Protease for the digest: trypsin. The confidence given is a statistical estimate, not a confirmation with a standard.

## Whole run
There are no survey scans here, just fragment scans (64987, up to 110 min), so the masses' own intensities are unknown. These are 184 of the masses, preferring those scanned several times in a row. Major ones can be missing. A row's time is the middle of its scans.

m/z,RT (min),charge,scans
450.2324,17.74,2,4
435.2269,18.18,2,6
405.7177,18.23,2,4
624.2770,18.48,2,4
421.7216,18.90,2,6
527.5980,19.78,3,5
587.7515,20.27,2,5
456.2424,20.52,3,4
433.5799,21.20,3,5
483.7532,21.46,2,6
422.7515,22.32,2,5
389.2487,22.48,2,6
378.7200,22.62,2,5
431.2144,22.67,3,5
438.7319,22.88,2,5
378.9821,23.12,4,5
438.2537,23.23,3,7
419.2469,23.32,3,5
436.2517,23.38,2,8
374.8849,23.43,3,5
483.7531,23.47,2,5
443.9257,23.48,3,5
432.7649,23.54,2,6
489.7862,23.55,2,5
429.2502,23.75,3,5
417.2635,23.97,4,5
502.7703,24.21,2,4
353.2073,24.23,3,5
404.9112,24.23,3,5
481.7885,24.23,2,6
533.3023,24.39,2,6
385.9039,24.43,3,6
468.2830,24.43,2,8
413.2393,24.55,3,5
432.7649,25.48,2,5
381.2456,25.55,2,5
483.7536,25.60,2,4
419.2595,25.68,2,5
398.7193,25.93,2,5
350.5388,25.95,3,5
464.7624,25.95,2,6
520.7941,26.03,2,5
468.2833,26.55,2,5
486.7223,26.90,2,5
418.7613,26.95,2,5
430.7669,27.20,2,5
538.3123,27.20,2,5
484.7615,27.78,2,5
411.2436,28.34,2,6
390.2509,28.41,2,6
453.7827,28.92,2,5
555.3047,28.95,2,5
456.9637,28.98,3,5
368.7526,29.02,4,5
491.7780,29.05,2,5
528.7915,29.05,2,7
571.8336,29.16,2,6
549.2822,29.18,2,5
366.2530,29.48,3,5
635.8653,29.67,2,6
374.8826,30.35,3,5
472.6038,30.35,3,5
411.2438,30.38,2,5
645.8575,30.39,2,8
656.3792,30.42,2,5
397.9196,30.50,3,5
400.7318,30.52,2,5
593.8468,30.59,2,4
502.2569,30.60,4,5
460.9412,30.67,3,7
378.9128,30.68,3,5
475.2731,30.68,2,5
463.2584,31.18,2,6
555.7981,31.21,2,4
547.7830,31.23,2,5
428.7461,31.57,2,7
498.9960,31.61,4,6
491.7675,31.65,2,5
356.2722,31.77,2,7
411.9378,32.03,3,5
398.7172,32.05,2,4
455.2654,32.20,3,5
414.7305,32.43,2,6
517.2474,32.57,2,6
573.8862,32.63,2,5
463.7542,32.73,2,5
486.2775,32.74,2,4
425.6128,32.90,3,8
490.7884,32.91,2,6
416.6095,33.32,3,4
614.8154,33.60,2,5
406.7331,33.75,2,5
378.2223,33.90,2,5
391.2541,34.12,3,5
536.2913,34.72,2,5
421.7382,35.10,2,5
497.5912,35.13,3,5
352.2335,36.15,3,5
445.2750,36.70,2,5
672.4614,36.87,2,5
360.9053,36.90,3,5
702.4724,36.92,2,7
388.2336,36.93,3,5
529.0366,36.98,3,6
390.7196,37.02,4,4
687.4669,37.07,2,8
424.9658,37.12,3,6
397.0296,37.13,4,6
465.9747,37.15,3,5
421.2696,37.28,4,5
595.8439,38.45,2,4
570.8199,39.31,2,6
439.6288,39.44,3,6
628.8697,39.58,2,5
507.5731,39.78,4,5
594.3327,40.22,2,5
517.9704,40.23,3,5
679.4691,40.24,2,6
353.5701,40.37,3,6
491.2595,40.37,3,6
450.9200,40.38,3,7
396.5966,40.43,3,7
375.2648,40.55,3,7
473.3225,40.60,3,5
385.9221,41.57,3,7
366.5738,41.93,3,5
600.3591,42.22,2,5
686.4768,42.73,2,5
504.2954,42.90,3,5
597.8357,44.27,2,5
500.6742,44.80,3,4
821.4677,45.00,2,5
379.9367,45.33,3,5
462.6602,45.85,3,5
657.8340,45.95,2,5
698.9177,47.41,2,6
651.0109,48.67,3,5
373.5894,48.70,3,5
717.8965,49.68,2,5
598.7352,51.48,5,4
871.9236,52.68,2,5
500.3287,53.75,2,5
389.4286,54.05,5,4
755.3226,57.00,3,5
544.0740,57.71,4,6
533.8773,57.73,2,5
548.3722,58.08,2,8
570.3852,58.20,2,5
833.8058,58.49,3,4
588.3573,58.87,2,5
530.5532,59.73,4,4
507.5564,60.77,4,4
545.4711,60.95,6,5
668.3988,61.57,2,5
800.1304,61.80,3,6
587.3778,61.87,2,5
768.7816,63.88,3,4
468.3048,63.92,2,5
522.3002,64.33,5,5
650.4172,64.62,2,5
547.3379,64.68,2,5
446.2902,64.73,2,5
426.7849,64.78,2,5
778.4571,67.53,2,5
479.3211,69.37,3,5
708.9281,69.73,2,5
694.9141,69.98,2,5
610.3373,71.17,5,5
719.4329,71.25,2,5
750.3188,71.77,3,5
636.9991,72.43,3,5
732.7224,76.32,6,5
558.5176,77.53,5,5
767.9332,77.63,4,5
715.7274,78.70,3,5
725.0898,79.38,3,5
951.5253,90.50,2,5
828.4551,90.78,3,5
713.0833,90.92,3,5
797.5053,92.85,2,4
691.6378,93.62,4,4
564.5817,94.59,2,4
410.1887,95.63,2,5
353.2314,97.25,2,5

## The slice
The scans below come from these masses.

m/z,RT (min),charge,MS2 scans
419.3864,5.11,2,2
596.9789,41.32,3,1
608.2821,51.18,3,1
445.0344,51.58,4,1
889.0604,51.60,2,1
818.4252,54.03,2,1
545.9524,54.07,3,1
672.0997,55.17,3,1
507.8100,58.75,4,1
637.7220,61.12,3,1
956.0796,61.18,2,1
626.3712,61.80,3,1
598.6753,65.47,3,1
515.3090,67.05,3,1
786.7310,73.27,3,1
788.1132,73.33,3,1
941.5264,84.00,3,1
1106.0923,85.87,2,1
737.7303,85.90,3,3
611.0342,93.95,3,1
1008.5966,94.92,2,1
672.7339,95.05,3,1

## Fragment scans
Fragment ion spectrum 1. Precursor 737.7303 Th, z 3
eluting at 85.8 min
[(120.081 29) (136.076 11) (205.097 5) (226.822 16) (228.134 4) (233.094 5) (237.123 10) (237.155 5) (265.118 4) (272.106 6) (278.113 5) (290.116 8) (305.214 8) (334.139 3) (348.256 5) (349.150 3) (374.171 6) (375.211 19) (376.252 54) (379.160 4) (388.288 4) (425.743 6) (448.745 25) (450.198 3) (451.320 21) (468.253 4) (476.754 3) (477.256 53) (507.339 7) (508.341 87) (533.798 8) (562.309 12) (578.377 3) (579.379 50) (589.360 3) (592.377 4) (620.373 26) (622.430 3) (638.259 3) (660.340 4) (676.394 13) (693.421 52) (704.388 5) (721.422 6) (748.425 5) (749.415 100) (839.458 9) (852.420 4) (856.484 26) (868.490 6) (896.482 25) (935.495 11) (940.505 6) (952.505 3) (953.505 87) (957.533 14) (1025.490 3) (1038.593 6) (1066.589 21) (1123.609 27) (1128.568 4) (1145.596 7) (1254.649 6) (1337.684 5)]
Ions assigned: y1 +K(tmtpro) 451.320 | y2 +G 508.341 | y3 +A 579.379 | y4 +N 693.421 | y5 +Y 856.484 | y6 +T 957.533 | y8 +GM 1145.596 | b1 +(tmtpro)-A 376.252 | b3 +PF 620.373 | b4 +E 749.415 | b5 +F 896.482 | b6 +G 953.505 | b7 +L 1066.589 | b8 +G 1123.609 | b9 +M 1254.649 | y4-NH3 676.394 | y5-NH3 839.458 | y6-NH3 940.505 | y8-NH3 1128.568 | b6-H2O 935.495 | b10-H2O 1337.684 | a1 348.256 | a3 592.377 | a4 721.422 | a5 868.490 | a7 1038.593 | int. FG 205.097 | int. GLG 228.134 | int. MT 233.094 | int. TY-CO 237.123 | int. TY 265.118 | int. GMT-H2O 272.106 | int. YN 278.113 | int. GMT 290.116 | int. EFG 334.139 | int. YNA 349.150 | int. PFE 374.171 | int. TYN 379.160 | int. TYNA 450.198 | immonium F 120.081 | immonium Y 136.076 | cleaved tag 305.214
Candidates, best first:
1) (tmtpro)-APFEFGLGMTYNAGK(tmtpro) (99%)

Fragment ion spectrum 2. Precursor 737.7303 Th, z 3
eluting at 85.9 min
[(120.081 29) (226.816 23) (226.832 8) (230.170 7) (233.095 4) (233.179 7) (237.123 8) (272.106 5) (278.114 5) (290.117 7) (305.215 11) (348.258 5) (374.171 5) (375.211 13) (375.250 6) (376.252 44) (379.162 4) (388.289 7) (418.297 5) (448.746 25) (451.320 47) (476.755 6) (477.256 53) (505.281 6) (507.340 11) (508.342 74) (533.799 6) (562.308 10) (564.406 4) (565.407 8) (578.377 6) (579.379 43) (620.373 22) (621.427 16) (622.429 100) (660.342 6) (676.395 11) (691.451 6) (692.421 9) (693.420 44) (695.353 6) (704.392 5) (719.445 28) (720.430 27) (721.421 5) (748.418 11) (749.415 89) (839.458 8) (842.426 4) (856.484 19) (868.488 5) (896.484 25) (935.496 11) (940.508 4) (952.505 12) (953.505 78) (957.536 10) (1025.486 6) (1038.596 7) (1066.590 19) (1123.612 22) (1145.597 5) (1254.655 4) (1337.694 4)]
Same precursor as scan 1 and at about the same time. Shared peaks include scan 1's b9, y1, y2, y3, y4, y5, y6 and y8.
Ions assigned: y1 +K(tmtpro) 451.320 | y2 +G 508.342 | y3 +A 579.379 | y4 +N 693.420 | y5 +Y 856.484 | y6 +T 957.536 | y8 +GM 1145.597 | b1 +(tmtpro)-A 376.252 | b3 +PF 620.373 | b4 +E 749.415 | b5 +F 896.484 | b6 +G 953.505 | b7 +L 1066.590 | b8 +G 1123.612 | b9 +M 1254.655 | y4-NH3 676.395 | y5-NH3 839.458 | y6-NH3 940.508 | b6-H2O 935.496 | b10-H2O 1337.694 | a1 348.258 | a4 721.421 | a5 868.488 | a7 1038.596 | int. MT 233.095 | int. GMT-H2O 272.106 | int. YN 278.114 | int. GMT 290.117 | int. PFE 374.171 | int. TYN 379.162 | immonium F 120.081 | cleaved tag 305.215
Candidates, best first:
1) (tmtpro)-APFEFGLGMTYNAGK(tmtpro) (99%)

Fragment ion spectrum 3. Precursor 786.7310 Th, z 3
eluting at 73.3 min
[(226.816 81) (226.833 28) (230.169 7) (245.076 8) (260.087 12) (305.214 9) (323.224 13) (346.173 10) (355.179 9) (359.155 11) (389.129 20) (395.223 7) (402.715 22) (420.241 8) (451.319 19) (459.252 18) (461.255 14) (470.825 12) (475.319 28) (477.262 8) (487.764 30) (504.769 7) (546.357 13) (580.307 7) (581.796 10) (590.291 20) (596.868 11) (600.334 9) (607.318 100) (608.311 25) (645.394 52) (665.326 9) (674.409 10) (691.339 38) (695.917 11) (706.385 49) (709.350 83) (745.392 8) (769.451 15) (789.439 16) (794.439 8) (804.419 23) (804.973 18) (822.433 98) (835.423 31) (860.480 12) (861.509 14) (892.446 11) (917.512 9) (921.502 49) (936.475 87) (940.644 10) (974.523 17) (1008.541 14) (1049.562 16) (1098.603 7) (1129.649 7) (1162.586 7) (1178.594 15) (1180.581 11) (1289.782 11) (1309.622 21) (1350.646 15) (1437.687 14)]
Ions assigned: y5 607.318 | y6 +V 706.385 | y7 +E 835.423 | y8 +T 936.475 | y9 +I 1049.562 | y10 +E 1178.594 | y12 +GD 1350.646 | y13 +S 1437.687 | b1 +(tmtpro)-D 420.241 | b2 +G 477.262 | b4 +MT 709.350 | b5 +I 822.433 | b6 +V 921.502 | b7 +S 1008.541 | b9 +GD 1180.581 | b10 +E 1309.622 | b2-H2O 459.252 | b3-H2O 590.291 | b4-H2O 691.339 | b5-H2O 804.419 | a3 580.307 | a5 794.439 | int. DE 245.076 | int. SGD 260.087 | int. VSGD 359.155 | int. SGDE 389.129 | cleaved tag 305.214
Candidates, best first:
1) (tmtpro)-DGMTIVSGDEITEVPTYAR (99%)

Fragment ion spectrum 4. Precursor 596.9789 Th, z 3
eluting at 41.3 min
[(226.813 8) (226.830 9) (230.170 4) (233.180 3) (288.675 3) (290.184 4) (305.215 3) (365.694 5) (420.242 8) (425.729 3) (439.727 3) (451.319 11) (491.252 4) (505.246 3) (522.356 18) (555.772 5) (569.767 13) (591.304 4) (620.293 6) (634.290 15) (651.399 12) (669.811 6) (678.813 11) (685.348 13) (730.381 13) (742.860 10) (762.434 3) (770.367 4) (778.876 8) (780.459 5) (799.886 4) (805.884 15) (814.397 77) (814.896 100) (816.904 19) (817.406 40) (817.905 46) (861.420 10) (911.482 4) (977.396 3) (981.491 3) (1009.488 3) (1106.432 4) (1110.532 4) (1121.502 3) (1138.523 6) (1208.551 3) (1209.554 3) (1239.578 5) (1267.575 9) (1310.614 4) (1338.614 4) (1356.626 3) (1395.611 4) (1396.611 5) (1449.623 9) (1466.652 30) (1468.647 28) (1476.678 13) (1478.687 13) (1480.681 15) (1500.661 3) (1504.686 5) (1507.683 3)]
Ions assigned: y1 +K(tmtpro) 451.319 | y2 +A 522.356 | y3 +E 651.399 | y5 +ME 911.482 | y9^2 685.348 | b1 +(tmtpro)-D 420.242 | b2^2 +R 288.675 | b5^2 +NGM 439.727 | b6 +M 1009.488 | b6^2 505.246 | b7 +E 1138.523 | b7^2 569.767 | b8 +E 1267.575 | b8^2 634.290 | b9 +A 1338.614 | b9^2 669.811 | y4-H2O 762.434 | b4-NH3 730.381 | b4-NH3^2 365.694 | b5-NH3 861.420 | b7-NH3 1121.502 | a6 981.491 | a7 1110.532 | a8 1239.578 | a9 1310.614 | prec-NH3^3 591.304 | cleaved tag 305.215
Candidates, best first:
1) (tmtpro)-DRNGMMEEAK(tmtpro) (99%)

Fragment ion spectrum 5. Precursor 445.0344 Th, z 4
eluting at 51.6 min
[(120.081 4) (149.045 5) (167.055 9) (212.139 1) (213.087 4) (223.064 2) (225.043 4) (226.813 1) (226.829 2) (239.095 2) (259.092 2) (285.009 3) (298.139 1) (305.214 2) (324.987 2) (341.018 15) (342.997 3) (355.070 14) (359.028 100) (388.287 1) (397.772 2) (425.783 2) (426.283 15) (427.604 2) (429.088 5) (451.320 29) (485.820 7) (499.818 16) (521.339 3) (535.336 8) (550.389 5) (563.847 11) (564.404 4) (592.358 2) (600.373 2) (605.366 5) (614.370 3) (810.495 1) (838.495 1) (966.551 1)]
Ions assigned: y1 +K(tmtpro) 451.320 | y2 +V 550.389 | b2^2 +(tmtpro)-GK(tmtpro) 397.772 | b3^2 +G 426.283 | b4^2 +F 499.818 | b5^2 +A 535.336 | b6^2 +G 563.847 | b7^2 +T 614.370 | y7-NH3 966.551 | b7-H2O^2 605.366 | immonium F 120.081 | cleaved tag 305.214
Candidates, best first:
1) (tmtpro)-GK(tmtpro)GFAGTVK(tmtpro) (99%)

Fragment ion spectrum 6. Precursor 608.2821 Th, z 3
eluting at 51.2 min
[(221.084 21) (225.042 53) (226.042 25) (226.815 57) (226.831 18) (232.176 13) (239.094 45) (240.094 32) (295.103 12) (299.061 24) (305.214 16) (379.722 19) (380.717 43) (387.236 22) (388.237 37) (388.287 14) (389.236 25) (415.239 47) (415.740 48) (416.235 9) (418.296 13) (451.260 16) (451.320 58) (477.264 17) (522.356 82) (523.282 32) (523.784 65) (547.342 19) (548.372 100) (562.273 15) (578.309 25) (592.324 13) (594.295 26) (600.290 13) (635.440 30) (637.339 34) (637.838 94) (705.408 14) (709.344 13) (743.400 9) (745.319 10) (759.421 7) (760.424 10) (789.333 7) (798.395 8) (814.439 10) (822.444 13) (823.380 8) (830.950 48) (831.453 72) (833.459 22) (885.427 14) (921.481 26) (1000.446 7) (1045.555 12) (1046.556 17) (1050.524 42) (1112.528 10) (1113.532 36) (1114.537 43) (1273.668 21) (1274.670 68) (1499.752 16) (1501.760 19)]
Ions assigned: y4 562.273 | y5 +F 709.344 | y6 +N 823.380 | b2 +(tmtpro)-GD 477.264 | b3 +T 578.309 | b5 +YG 798.395 | b6 +S 885.427 | b7 +D 1000.446 | cleaved tag 305.214
Candidates, best first:
1) (tmtpro)-GDTYGSDNFMQQR (85%)
2) something else (15%)

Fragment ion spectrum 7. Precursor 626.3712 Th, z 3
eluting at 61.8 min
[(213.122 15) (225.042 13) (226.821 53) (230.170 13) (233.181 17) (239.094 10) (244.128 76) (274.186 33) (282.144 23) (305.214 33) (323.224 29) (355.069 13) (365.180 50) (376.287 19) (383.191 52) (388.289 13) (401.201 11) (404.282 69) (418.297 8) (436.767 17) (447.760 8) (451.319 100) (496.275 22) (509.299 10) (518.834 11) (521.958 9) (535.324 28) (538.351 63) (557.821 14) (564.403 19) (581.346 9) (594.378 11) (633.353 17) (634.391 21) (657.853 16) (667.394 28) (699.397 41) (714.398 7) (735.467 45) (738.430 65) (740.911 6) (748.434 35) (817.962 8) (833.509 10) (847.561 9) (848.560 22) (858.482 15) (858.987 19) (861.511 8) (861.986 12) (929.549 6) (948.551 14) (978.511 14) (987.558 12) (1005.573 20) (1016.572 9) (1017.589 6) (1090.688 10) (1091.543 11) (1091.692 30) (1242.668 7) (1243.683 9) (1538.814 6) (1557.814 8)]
Ions assigned: y1 +K(tmtpro) 451.319 | y2 +I 564.403 | y4 +GN 735.467 | y5^2 +H 436.767 | y6 +G 929.549 | y7 +S 1016.572 | b1 +(tmtpro)-V 404.282 | b2 +M 535.324 | b3 +V 634.391 | b4 +N 748.434 | b5 +L 861.511 | b6 +S 948.551 | b7 +G 1005.573 | b7-H2O 987.558 | a1 376.287 | cleaved tag 305.214
Candidates, best first:
1) (tmtpro)-VMVNLSGHGNIK(tmtpro) (99%)

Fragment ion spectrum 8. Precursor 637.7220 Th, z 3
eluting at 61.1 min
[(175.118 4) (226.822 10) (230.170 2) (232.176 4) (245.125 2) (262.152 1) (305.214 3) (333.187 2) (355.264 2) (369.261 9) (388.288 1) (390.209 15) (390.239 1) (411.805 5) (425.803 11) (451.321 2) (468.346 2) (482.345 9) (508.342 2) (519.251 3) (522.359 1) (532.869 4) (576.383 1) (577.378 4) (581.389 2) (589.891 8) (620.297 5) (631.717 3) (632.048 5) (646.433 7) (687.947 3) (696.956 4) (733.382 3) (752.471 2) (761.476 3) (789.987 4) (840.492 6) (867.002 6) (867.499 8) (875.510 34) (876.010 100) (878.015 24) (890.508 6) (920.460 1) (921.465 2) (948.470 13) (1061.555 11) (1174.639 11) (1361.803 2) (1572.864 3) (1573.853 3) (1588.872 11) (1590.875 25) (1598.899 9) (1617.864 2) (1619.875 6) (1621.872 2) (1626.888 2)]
Ions assigned: y1 +R 175.118 | y2 +S 262.152 | y3 +A 333.187 | y4 +G 390.209 | y5 +E 519.251 | y6 +T 620.297 | y7 +L 733.382 | y9 +TN 948.470 | y10 +I 1061.555 | y11 +I 1174.639 | b1^2 +(tmtpro)-K(tmtpro) 369.261 | b2^2 +I 425.803 | b3^2 +I 482.345 | b4^2 +T 532.869 | b5^2 +N 589.891 | b6^2 +L 646.433 | b7^2 +T 696.956 | b8^2 +E 761.476 | b9^2 +G 789.987 | y2-NH3 245.125 | b7-H2O^2 687.947 | b8-H2O^2 752.471 | prec-H2O^3 631.717 | prec-NH3^3 632.048 | cleaved tag 305.214
Candidates, best first:
1) (tmtpro)-K(tmtpro)IITNLTEGASR (99%)

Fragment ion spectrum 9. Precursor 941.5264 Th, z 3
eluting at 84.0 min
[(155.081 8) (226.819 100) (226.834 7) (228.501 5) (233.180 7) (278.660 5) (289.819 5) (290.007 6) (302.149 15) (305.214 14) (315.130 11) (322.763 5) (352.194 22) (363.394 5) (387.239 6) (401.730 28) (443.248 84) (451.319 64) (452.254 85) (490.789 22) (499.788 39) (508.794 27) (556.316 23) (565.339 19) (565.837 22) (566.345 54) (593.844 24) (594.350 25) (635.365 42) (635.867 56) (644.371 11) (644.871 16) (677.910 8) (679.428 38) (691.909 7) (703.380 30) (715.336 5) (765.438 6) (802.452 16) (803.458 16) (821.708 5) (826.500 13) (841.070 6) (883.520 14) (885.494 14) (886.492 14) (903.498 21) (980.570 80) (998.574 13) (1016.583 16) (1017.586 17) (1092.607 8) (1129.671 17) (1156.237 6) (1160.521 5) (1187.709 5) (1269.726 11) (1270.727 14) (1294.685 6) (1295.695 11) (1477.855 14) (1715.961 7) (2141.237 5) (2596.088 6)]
Ions assigned: y1 +K(tmtpro) 451.319 | y2 +N(deam) 566.345 | y3 +I 679.428 | y4 +F 826.500 | y5 +G 883.520 | y6 +P 980.570 | y6^2 490.789 | y9 +GEQ 1294.685 | b2 +(tmtpro)-NH 556.316 | b2^2 278.660 | b3 +F 703.380 | b3^2 352.194 | b4 +V 802.452 | b4^2 401.730 | b5 +T 903.498 | b5^2 452.254 | b6 +I 1016.583 | b6^2 508.794 | b7 +L 1129.671 | b7^2 565.339 | b8^2 +G 593.844 | b9^2 +T 644.371 | b5-H2O 885.494 | b5-H2O^2 443.248 | b6-H2O 998.574 | b6-H2O^2 499.788 | b9-H2O 1269.726 | b9-H2O^2 635.365 | b10-H2O^2 691.909 | int. PG 155.081 | int. PGF 302.149 | int. QGE 315.130 | cleaved tag 305.214 | b7^2 M+1 565.837 | b8^2 M+1 594.350 | b9-H2O^2 M+1 635.867 | b9^2 M+1 644.871 | b4 M+1 803.458 | b5-H2O M+1 886.492 | b6 M+1 1017.586 | b9-H2O M+1 1270.727
Candidates, best first:
1) (tmtpro)-NHFVTILGTIQGEQPGFIN(deam)K(tmtpro) (99%)

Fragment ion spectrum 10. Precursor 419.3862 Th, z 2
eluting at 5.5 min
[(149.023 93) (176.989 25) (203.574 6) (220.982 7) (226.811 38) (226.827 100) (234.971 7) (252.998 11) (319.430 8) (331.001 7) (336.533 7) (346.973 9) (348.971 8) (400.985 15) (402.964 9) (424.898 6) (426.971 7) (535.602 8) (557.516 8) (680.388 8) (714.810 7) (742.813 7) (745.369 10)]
Ions assigned: nothing assigned
Candidates, best first: no reliable match

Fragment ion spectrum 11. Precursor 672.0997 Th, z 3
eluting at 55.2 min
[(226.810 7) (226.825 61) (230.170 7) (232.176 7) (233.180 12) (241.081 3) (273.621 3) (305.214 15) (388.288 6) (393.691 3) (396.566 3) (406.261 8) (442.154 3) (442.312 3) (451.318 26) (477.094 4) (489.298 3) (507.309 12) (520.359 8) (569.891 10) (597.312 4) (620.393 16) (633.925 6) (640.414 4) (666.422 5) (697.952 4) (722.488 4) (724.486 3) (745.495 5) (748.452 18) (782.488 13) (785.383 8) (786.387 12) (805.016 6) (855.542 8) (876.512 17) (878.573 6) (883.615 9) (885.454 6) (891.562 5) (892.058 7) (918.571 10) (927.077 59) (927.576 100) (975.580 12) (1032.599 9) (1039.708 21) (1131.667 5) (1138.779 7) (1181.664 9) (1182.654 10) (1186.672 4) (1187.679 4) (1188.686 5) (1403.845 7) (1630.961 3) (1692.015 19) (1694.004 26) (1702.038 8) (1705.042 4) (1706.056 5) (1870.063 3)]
Ions assigned: y1 +K(tmtpro) 451.318 | y2 +K(tmtpro) 883.615 | y2^2 442.312 | y4 +GV 1039.708 | y4^2 520.359 | y5 +V 1138.779 | y5^2 569.891 | y6^2 +Q 633.925 | y7^2 +Q 697.952 | y9^2 +TL 805.016 | b1 +(tmtpro)-T 406.261 | b2 +T 507.309 | b3 +L 620.393 | b4 +Q 748.452 | b5 +Q 876.512 | b6 +V 975.580 | b7 +G 1032.599 | b8 +V 1131.667 | b9^2 +K(tmtpro) 782.488 | b2-H2O 489.298 | prec-NH3^3 666.422 | cleaved tag 305.214
Candidates, best first:
1) (tmtpro)-TTLQQVGVK(tmtpro)K(tmtpro) (99%)

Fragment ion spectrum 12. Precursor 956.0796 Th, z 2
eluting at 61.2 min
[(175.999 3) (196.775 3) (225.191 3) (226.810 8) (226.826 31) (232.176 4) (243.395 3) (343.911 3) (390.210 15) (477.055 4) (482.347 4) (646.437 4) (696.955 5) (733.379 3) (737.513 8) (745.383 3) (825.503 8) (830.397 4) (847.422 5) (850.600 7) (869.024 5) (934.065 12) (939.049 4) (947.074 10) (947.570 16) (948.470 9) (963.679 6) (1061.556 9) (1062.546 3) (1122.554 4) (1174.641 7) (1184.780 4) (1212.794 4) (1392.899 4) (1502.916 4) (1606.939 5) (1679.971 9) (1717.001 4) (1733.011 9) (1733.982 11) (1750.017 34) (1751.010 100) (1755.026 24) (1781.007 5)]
The same neutral mass as scan 8, at another charge and at about the same time. Recurring here: that scan's b6^2, b7^2, y4, y7, y9, y10 and y11.
Ions assigned: y4 390.210 | y7 +LTE 733.379 | y8 +N 847.422 | y9 +T 948.470 | y10 +I 1061.556 | y11 +I 1174.641 | b1 +(tmtpro)-K(tmtpro) 737.513 | b2 +I 850.600 | b3 +I 963.679 | b6^2 +TNL 646.437 | b7 +T 1392.899 | b7^2 696.955 | b10^2 +EGA 825.503 | b11^2 +S 869.024 | y8-NH3 830.397 | prec-H2O^2 947.074 | prec-NH3^2 947.570
Candidates, best first:
1) (tmtpro)-K(tmtpro)IITNLTEGASR (99%)

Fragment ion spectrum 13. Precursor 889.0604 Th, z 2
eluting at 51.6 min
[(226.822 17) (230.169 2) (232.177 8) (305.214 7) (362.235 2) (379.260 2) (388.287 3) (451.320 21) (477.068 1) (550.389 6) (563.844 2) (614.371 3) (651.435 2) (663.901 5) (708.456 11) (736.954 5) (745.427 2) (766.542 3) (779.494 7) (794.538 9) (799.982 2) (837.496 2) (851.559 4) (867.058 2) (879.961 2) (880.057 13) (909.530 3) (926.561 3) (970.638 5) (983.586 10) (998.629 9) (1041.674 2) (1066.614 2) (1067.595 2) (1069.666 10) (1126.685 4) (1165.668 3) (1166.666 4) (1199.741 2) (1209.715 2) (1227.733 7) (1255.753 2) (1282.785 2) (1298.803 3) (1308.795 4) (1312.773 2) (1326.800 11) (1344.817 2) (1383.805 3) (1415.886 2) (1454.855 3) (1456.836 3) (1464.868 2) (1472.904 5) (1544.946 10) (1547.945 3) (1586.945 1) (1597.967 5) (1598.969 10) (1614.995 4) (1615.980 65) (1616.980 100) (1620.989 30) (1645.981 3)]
The same neutral mass as scan 5, in a different charge state and at about the same time. Recurring here: scan 5's b6^2, b7^2, y1 and y2.
Ions assigned: y1 +K(tmtpro) 451.320 | y2 +V 550.389 | y3 +T 651.435 | y4 +G 708.456 | y5 +A 779.494 | y6 +F 926.561 | y7 +G 983.586 | y8 +K(tmtpro) 1415.886 | b1 +(tmtpro)-G 362.235 | b2 +K(tmtpro) 794.538 | b3 +G 851.559 | b4 +F 998.629 | b5 +A 1069.666 | b6 +G 1126.685 | b6^2 563.844 | b7 +T 1227.733 | b7^2 614.371 | b8 +V 1326.800 | b8^2 663.901 | y6-NH3 909.530 | b7-H2O 1209.715 | b8-H2O 1308.795 | a2 766.542 | a4 970.638 | a5 1041.674 | a7 1199.741 | a8 1298.803 | prec-H2O^2 880.057 | cleaved tag 305.214
Candidates, best first:
1) (tmtpro)-GK(tmtpro)GFAGTVK(tmtpro) (99%)

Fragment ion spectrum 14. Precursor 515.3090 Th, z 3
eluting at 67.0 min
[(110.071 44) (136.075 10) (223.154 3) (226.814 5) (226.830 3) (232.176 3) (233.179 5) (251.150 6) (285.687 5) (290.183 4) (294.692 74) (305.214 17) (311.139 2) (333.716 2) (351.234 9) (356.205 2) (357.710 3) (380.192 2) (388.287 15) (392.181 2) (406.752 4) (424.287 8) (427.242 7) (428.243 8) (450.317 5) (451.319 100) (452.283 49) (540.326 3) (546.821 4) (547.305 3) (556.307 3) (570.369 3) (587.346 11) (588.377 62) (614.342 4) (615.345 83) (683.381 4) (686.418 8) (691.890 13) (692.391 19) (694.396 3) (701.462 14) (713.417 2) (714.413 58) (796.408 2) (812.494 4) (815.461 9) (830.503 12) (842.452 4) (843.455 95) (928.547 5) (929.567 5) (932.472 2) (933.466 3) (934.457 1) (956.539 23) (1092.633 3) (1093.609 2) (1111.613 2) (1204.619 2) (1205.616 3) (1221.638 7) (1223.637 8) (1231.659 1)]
Ions assigned: y1 +K(tmtpro) 451.319 | y2 +H 588.377 | y2^2 294.692 | y3 +L 701.462 | y3^2 351.234 | y4 +E 830.503 | y5 +V 929.567 | y6 +Y 1092.633 | y6^2 546.821 | b1 +(tmtpro)-F 452.283 | b2 +Y 615.345 | b3 +V 714.413 | b4 +E 843.455 | b5 +L 956.539 | b6^2 +H 547.305 | y2-H2O 570.369 | y4-H2O 812.494 | y4-H2O^2 406.752 | a1 424.287 | a2 587.346 | a3 686.418 | a4 815.461 | a5 928.547 | int. LH-CO 223.154 | int. LH 251.150 | int. ELH 380.192 | int. YVE 392.181 | immonium H 110.071 | immonium Y 136.075 | cleaved tag 305.214
Candidates, best first:
1) (tmtpro)-FYVELHK(tmtpro) (99%)

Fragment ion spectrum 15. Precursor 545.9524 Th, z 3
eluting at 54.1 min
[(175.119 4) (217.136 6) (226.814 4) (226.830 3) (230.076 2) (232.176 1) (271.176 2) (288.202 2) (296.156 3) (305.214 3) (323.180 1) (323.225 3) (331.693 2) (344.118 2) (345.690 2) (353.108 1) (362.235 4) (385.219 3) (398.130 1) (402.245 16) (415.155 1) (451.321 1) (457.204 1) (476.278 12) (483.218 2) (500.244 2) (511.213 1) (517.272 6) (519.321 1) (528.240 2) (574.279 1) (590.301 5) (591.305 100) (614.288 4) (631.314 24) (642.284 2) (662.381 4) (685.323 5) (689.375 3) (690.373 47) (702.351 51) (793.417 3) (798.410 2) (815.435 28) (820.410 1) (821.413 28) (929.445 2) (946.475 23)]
Ions assigned: y1 +R 175.119 | y2 +L 288.202 | y3 +N 402.245 | y4 +D 517.272 | y5 +N 631.314 | y6 +A 702.351 | y7 +I 815.435 | y8 +M 946.475 | b1 +(tmtpro)-G 362.235 | b2 +N 476.278 | b3 +D 591.305 | b4 +V 690.373 | b5 +M 821.413 | y2-NH3 271.176 | y3-NH3 385.219 | y4-NH3 500.244 | y5-NH3 614.288 | y6-NH3 685.323 | y7-NH3 798.410 | y8-NH3 929.445 | b3-NH3 574.279 | a4 662.381 | a5 793.417 | int. ND 230.076 | int. NDN 344.118 | int. ANDN 415.155 | int. NDNL 457.204 | cleaved tag 305.214
Candidates, best first:
1) (tmtpro)-GNDVMIANDNLR (99%)

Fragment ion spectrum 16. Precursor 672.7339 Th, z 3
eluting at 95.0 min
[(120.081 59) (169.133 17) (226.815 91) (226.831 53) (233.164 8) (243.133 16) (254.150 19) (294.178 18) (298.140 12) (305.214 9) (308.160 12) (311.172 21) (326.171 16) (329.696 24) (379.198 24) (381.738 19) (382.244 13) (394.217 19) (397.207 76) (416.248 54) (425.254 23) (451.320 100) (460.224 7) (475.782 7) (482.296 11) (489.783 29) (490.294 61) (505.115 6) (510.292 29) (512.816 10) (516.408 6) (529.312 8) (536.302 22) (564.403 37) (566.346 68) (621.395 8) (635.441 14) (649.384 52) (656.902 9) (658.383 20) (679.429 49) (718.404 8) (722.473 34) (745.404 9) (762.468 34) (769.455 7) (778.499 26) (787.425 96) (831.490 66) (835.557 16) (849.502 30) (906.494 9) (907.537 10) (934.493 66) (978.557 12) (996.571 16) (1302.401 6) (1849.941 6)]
Ions assigned: y1 +K(tmtpro) 451.320 | y2 +D 566.346 | y3 +L 679.429 | y4 +V 778.499 | y5 +E 907.537 | y11^2 769.455 | b3 +(tmtpro)-SSG 536.302 | b4 +L 649.384 | b5 +I 762.468 | b6 +S 849.502 | b7 +F 996.571 | b6-H2O 831.490 | b7-H2O 978.557 | immonium F 120.081 | cleaved tag 305.214
Candidates, best first:
1) (tmtpro)-SSGLISFLEVLDK(tmtpro) (99%)

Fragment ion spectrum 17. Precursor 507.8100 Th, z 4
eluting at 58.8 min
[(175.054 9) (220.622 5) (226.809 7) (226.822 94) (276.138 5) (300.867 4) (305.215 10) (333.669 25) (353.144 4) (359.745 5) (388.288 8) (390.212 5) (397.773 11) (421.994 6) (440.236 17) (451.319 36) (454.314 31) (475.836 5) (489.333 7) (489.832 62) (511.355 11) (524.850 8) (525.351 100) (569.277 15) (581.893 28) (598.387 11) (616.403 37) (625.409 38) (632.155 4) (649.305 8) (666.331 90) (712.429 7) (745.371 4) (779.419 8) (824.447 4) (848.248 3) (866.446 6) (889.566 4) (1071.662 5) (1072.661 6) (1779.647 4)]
Ions assigned: y3 +HQR 440.236 | y3^2 220.622 | y4 +E 569.277 | y5 +P 666.331 | y5^2 333.669 | y6 +L 779.419 | y6^2 390.212 | y7 +S 866.446 | b2^2 +(tmtpro)-K(tmtpro)G 397.773 | b3^2 +L 454.314 | b4^2 +A 489.832 | b5^2 +A 525.351 | b6^2 +L 581.893 | b7^2 +S 625.409 | y4-H2O^2 276.138 | y5-NH3 649.305 | b7-H2O^2 616.403 | cleaved tag 305.215
Candidates, best first:
1) (tmtpro)-K(tmtpro)GLAALSLPEHQR (99%)

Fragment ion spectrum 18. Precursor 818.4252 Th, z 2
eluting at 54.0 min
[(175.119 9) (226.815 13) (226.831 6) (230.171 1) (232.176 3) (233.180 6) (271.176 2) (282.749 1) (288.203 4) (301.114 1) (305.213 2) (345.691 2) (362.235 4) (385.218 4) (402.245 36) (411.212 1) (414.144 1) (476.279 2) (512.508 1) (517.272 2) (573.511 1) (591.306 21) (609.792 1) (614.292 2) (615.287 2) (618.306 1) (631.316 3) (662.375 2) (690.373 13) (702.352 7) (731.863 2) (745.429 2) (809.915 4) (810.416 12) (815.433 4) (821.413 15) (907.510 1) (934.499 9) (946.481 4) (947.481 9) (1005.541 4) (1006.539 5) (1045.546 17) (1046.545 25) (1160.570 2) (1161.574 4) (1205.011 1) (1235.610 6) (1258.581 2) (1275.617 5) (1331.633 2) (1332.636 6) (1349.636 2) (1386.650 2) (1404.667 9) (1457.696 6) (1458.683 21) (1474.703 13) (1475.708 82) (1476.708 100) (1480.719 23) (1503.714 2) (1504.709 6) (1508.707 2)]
The same neutral mass as scan 15, at another charge and at about the same time. Shared peaks include scan 15's y1, y2, y3, y4, y5, y6, y7 and y8.
Ions assigned: y1 +R 175.119 | y2 +L 288.203 | y3 +N 402.245 | y4 +D 517.272 | y5 +N 631.316 | y6 +A 702.352 | y7 +I 815.433 | y8 +M 946.481 | y9 +V 1045.546 | y10 +D 1160.570 | b1 +(tmtpro)-G 362.235 | b2 +N 476.279 | b3 +D 591.306 | b4 +V 690.373 | b5 +M 821.413 | b6 +I 934.499 | b7 +A 1005.541 | y2-NH3 271.176 | y3-NH3 385.218 | y5-NH3 614.292 | a4 662.375 | prec-NH3^2 809.915 | int. AND 301.114 | cleaved tag 305.213 | b7 M+1 1006.539
Candidates, best first:
1) (tmtpro)-GNDVMIANDNLR (99%)

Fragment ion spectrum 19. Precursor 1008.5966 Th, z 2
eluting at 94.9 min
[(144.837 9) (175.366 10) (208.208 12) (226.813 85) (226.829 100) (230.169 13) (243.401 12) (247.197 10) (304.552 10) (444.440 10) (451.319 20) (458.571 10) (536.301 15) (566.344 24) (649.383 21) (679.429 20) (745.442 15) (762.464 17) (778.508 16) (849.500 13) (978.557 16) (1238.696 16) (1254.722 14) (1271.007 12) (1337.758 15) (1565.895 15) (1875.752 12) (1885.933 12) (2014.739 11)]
Same neutral mass as scan 16, at another charge and at about the same time. Recurring here: that scan's b3, b4, b5, b6, y1, y2, y3 and y4.
Ions assigned: y1 +K(tmtpro) 451.319 | y2 +D 566.344 | y3 +L 679.429 | y4 +V 778.508 | y8 1254.722 | b3 +(tmtpro)-SSG 536.301 | b4 +L 649.383 | b5 +I 762.464 | b6 +S 849.500 | b9 +FLE 1238.696 | b10 +V 1337.758 | b12 +LD 1565.895 | b7-H2O 978.557
Candidates, best first:
1) (tmtpro)-SSGLISFLEVLDK(tmtpro) (99%)

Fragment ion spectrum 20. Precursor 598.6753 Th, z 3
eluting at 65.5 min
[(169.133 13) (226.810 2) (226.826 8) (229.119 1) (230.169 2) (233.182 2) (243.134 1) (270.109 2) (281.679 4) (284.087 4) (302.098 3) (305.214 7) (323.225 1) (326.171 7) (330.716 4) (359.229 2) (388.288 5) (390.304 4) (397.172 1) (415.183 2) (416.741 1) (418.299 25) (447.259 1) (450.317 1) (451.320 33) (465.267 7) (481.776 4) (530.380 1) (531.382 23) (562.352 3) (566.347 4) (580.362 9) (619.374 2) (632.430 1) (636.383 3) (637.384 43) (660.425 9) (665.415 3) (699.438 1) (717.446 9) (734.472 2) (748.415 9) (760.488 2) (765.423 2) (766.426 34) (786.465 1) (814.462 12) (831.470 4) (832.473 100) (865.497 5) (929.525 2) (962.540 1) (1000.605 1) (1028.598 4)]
Ions assigned: y1 +K(tmtpro) 451.320 | y2 +E 580.362 | y3 +G 637.384 | y4 +E 766.426 | y5 +V 865.497 | y6 +P 962.540 | y6^2 481.776 | b1 +(tmtpro)-I 418.299 | b2 +L 531.382 | b3 +E 660.425 | b4 +G 717.446 | b5 +D 832.473 | b6 +P 929.525 | b7 +V 1028.598 | y2-H2O 562.352 | y2-H2O^2 281.679 | y3-H2O 619.374 | y4-H2O 748.415 | b4-H2O 699.438 | b5-H2O 814.462 | a1 390.304 | a3 632.430 | a7 1000.605 | int. VE 229.119 | int. LE 243.134 | int. GDP 270.109 | int. EGD-H2O 284.087 | int. EGD 302.098 | int. PVE 326.171 | int. LEGD 415.183 | cleaved tag 305.214
Candidates, best first:
1) (tmtpro)-ILEGDPVEGEK(tmtpro) (99%)

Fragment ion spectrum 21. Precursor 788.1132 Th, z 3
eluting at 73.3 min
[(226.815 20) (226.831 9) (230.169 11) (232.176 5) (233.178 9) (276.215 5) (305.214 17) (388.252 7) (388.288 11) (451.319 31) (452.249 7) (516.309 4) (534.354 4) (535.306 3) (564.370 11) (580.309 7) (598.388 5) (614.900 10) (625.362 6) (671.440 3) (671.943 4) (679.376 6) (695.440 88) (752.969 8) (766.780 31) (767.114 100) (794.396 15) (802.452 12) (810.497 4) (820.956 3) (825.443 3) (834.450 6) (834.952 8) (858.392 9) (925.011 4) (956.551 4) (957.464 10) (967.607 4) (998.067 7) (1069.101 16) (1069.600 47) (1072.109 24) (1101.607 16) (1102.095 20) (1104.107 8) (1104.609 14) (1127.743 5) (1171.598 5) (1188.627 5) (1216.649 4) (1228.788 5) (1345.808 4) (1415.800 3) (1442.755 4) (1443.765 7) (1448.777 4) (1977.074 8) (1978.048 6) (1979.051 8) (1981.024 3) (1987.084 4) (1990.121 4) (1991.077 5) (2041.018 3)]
Ions assigned: y1 +K(tmtpro) 451.319 | y2 +F 598.388 | y3 +P 695.440 | y4 +K(tmtpro) 1127.743 | y4^2 564.370 | y5 +T 1228.788 | y5^2 614.900 | y6^2 +L 671.440 | y7^2 +Y 752.969 | b1 +(tmtpro)-M(ox) 452.249 | b3 +GA 580.309 | b5 +YD 858.392 | b9^2 834.450 | b3-CH4SO 516.309 | b4-CH4SO 679.376 | b5-CH4SO 794.396 | b6-CH4SO 957.464 | b8-CH4SO 1171.598 | b9-H2O^2 825.443 | prec-CH4SO^3 766.780 | cleaved tag 305.214 | y6^2 M+1 671.943 | b9^2 M+1 834.952
Candidates, best first:
1) (tmtpro)-M(ox)GAYDYLTK(tmtpro)PFK(tmtpro) (99%)

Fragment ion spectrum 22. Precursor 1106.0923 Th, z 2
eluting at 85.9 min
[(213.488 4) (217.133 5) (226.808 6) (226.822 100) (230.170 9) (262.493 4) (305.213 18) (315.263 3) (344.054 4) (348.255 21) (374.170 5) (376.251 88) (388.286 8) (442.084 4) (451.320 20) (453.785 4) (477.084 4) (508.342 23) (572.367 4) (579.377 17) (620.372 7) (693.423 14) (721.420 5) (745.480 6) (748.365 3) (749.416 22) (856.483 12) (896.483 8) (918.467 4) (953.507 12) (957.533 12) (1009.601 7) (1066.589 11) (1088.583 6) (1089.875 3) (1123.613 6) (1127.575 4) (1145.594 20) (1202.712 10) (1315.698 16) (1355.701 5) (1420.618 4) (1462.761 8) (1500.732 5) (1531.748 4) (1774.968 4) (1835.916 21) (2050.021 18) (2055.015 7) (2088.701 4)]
Same neutral mass as scan 1, in a different charge state and at about the same time. Shared peaks include scan 1's b8, y1, y2, y3, y4, y5, y6 and y8.
Ions assigned: y1 +K(tmtpro) 451.320 | y2 +G 508.342 | y3 +A 579.377 | y4 +N 693.423 | y5 +Y 856.483 | y6 +T 957.533 | y7 +M 1088.583 | y8 +G 1145.594 | y10 +GL 1315.698 | y11 +F 1462.761 | y14 +PFE 1835.916 | y14^2 918.467 | b1 +(tmtpro)-A 376.251 | b3 +PF 620.372 | b4 +E 749.416 | b5 +F 896.483 | b6 +G 953.507 | b7 +L 1066.589 | b8 +G 1123.613 | b10 +MT 1355.701 | y8-H2O 1127.575 | a1 348.255 | a4 721.420 | int. PFE 374.170 | cleaved tag 305.213
Candidates, best first:
1) (tmtpro)-APFEFGLGMTYNAGK(tmtpro) (99%)

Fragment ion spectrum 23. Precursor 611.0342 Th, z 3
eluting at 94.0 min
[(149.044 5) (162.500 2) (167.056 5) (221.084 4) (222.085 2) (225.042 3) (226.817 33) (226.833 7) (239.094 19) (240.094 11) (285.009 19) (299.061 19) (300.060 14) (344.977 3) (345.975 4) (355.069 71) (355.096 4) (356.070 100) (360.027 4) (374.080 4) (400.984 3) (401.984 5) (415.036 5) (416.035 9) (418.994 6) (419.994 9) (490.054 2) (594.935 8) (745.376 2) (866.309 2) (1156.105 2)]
Ions assigned: nothing assigned
Candidates, best first: no peptide assigned

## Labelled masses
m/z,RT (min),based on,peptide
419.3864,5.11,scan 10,unlabelled
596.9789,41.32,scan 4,(tmtpro)-DRNGMMEEAK(tmtpro)
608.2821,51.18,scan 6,(tmtpro)-GDTYGSDNFMQQR
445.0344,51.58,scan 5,(tmtpro)-GK(tmtpro)GFAGTVK(tmtpro)
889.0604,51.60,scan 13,(tmtpro)-GK(tmtpro)GFAGTVK(tmtpro)
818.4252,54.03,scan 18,(tmtpro)-GNDVMIANDNLR
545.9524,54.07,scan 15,(tmtpro)-GNDVMIANDNLR
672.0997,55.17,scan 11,(tmtpro)-TTLQQVGVK(tmtpro)K(tmtpro)
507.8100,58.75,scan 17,(tmtpro)-K(tmtpro)GLAALSLPEHQR
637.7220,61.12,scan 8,(tmtpro)-K(tmtpro)IITNLTEGASR
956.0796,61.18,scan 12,(tmtpro)-K(tmtpro)IITNLTEGASR
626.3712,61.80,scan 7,(tmtpro)-VMVNLSGHGNIK(tmtpro)
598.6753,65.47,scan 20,(tmtpro)-ILEGDPVEGEK(tmtpro)
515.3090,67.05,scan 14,(tmtpro)-FYVELHK(tmtpro)
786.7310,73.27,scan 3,(tmtpro)-DGMTIVSGDEITEVPTYAR
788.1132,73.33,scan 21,(tmtpro)-M(ox)GAYDYLTK(tmtpro)PFK(tmtpro)
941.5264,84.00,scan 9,(tmtpro)-NHFVTILGTIQGEQPGFIN(deam)K(tmtpro)
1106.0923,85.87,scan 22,(tmtpro)-APFEFGLGMTYNAGK(tmtpro)
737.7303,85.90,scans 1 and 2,(tmtpro)-APFEFGLGMTYNAGK(tmtpro)
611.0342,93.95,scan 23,unlabelled
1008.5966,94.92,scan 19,(tmtpro)-SSGLISFLEVLDK(tmtpro)
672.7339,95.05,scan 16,(tmtpro)-SSGLISFLEVLDK(tmtpro)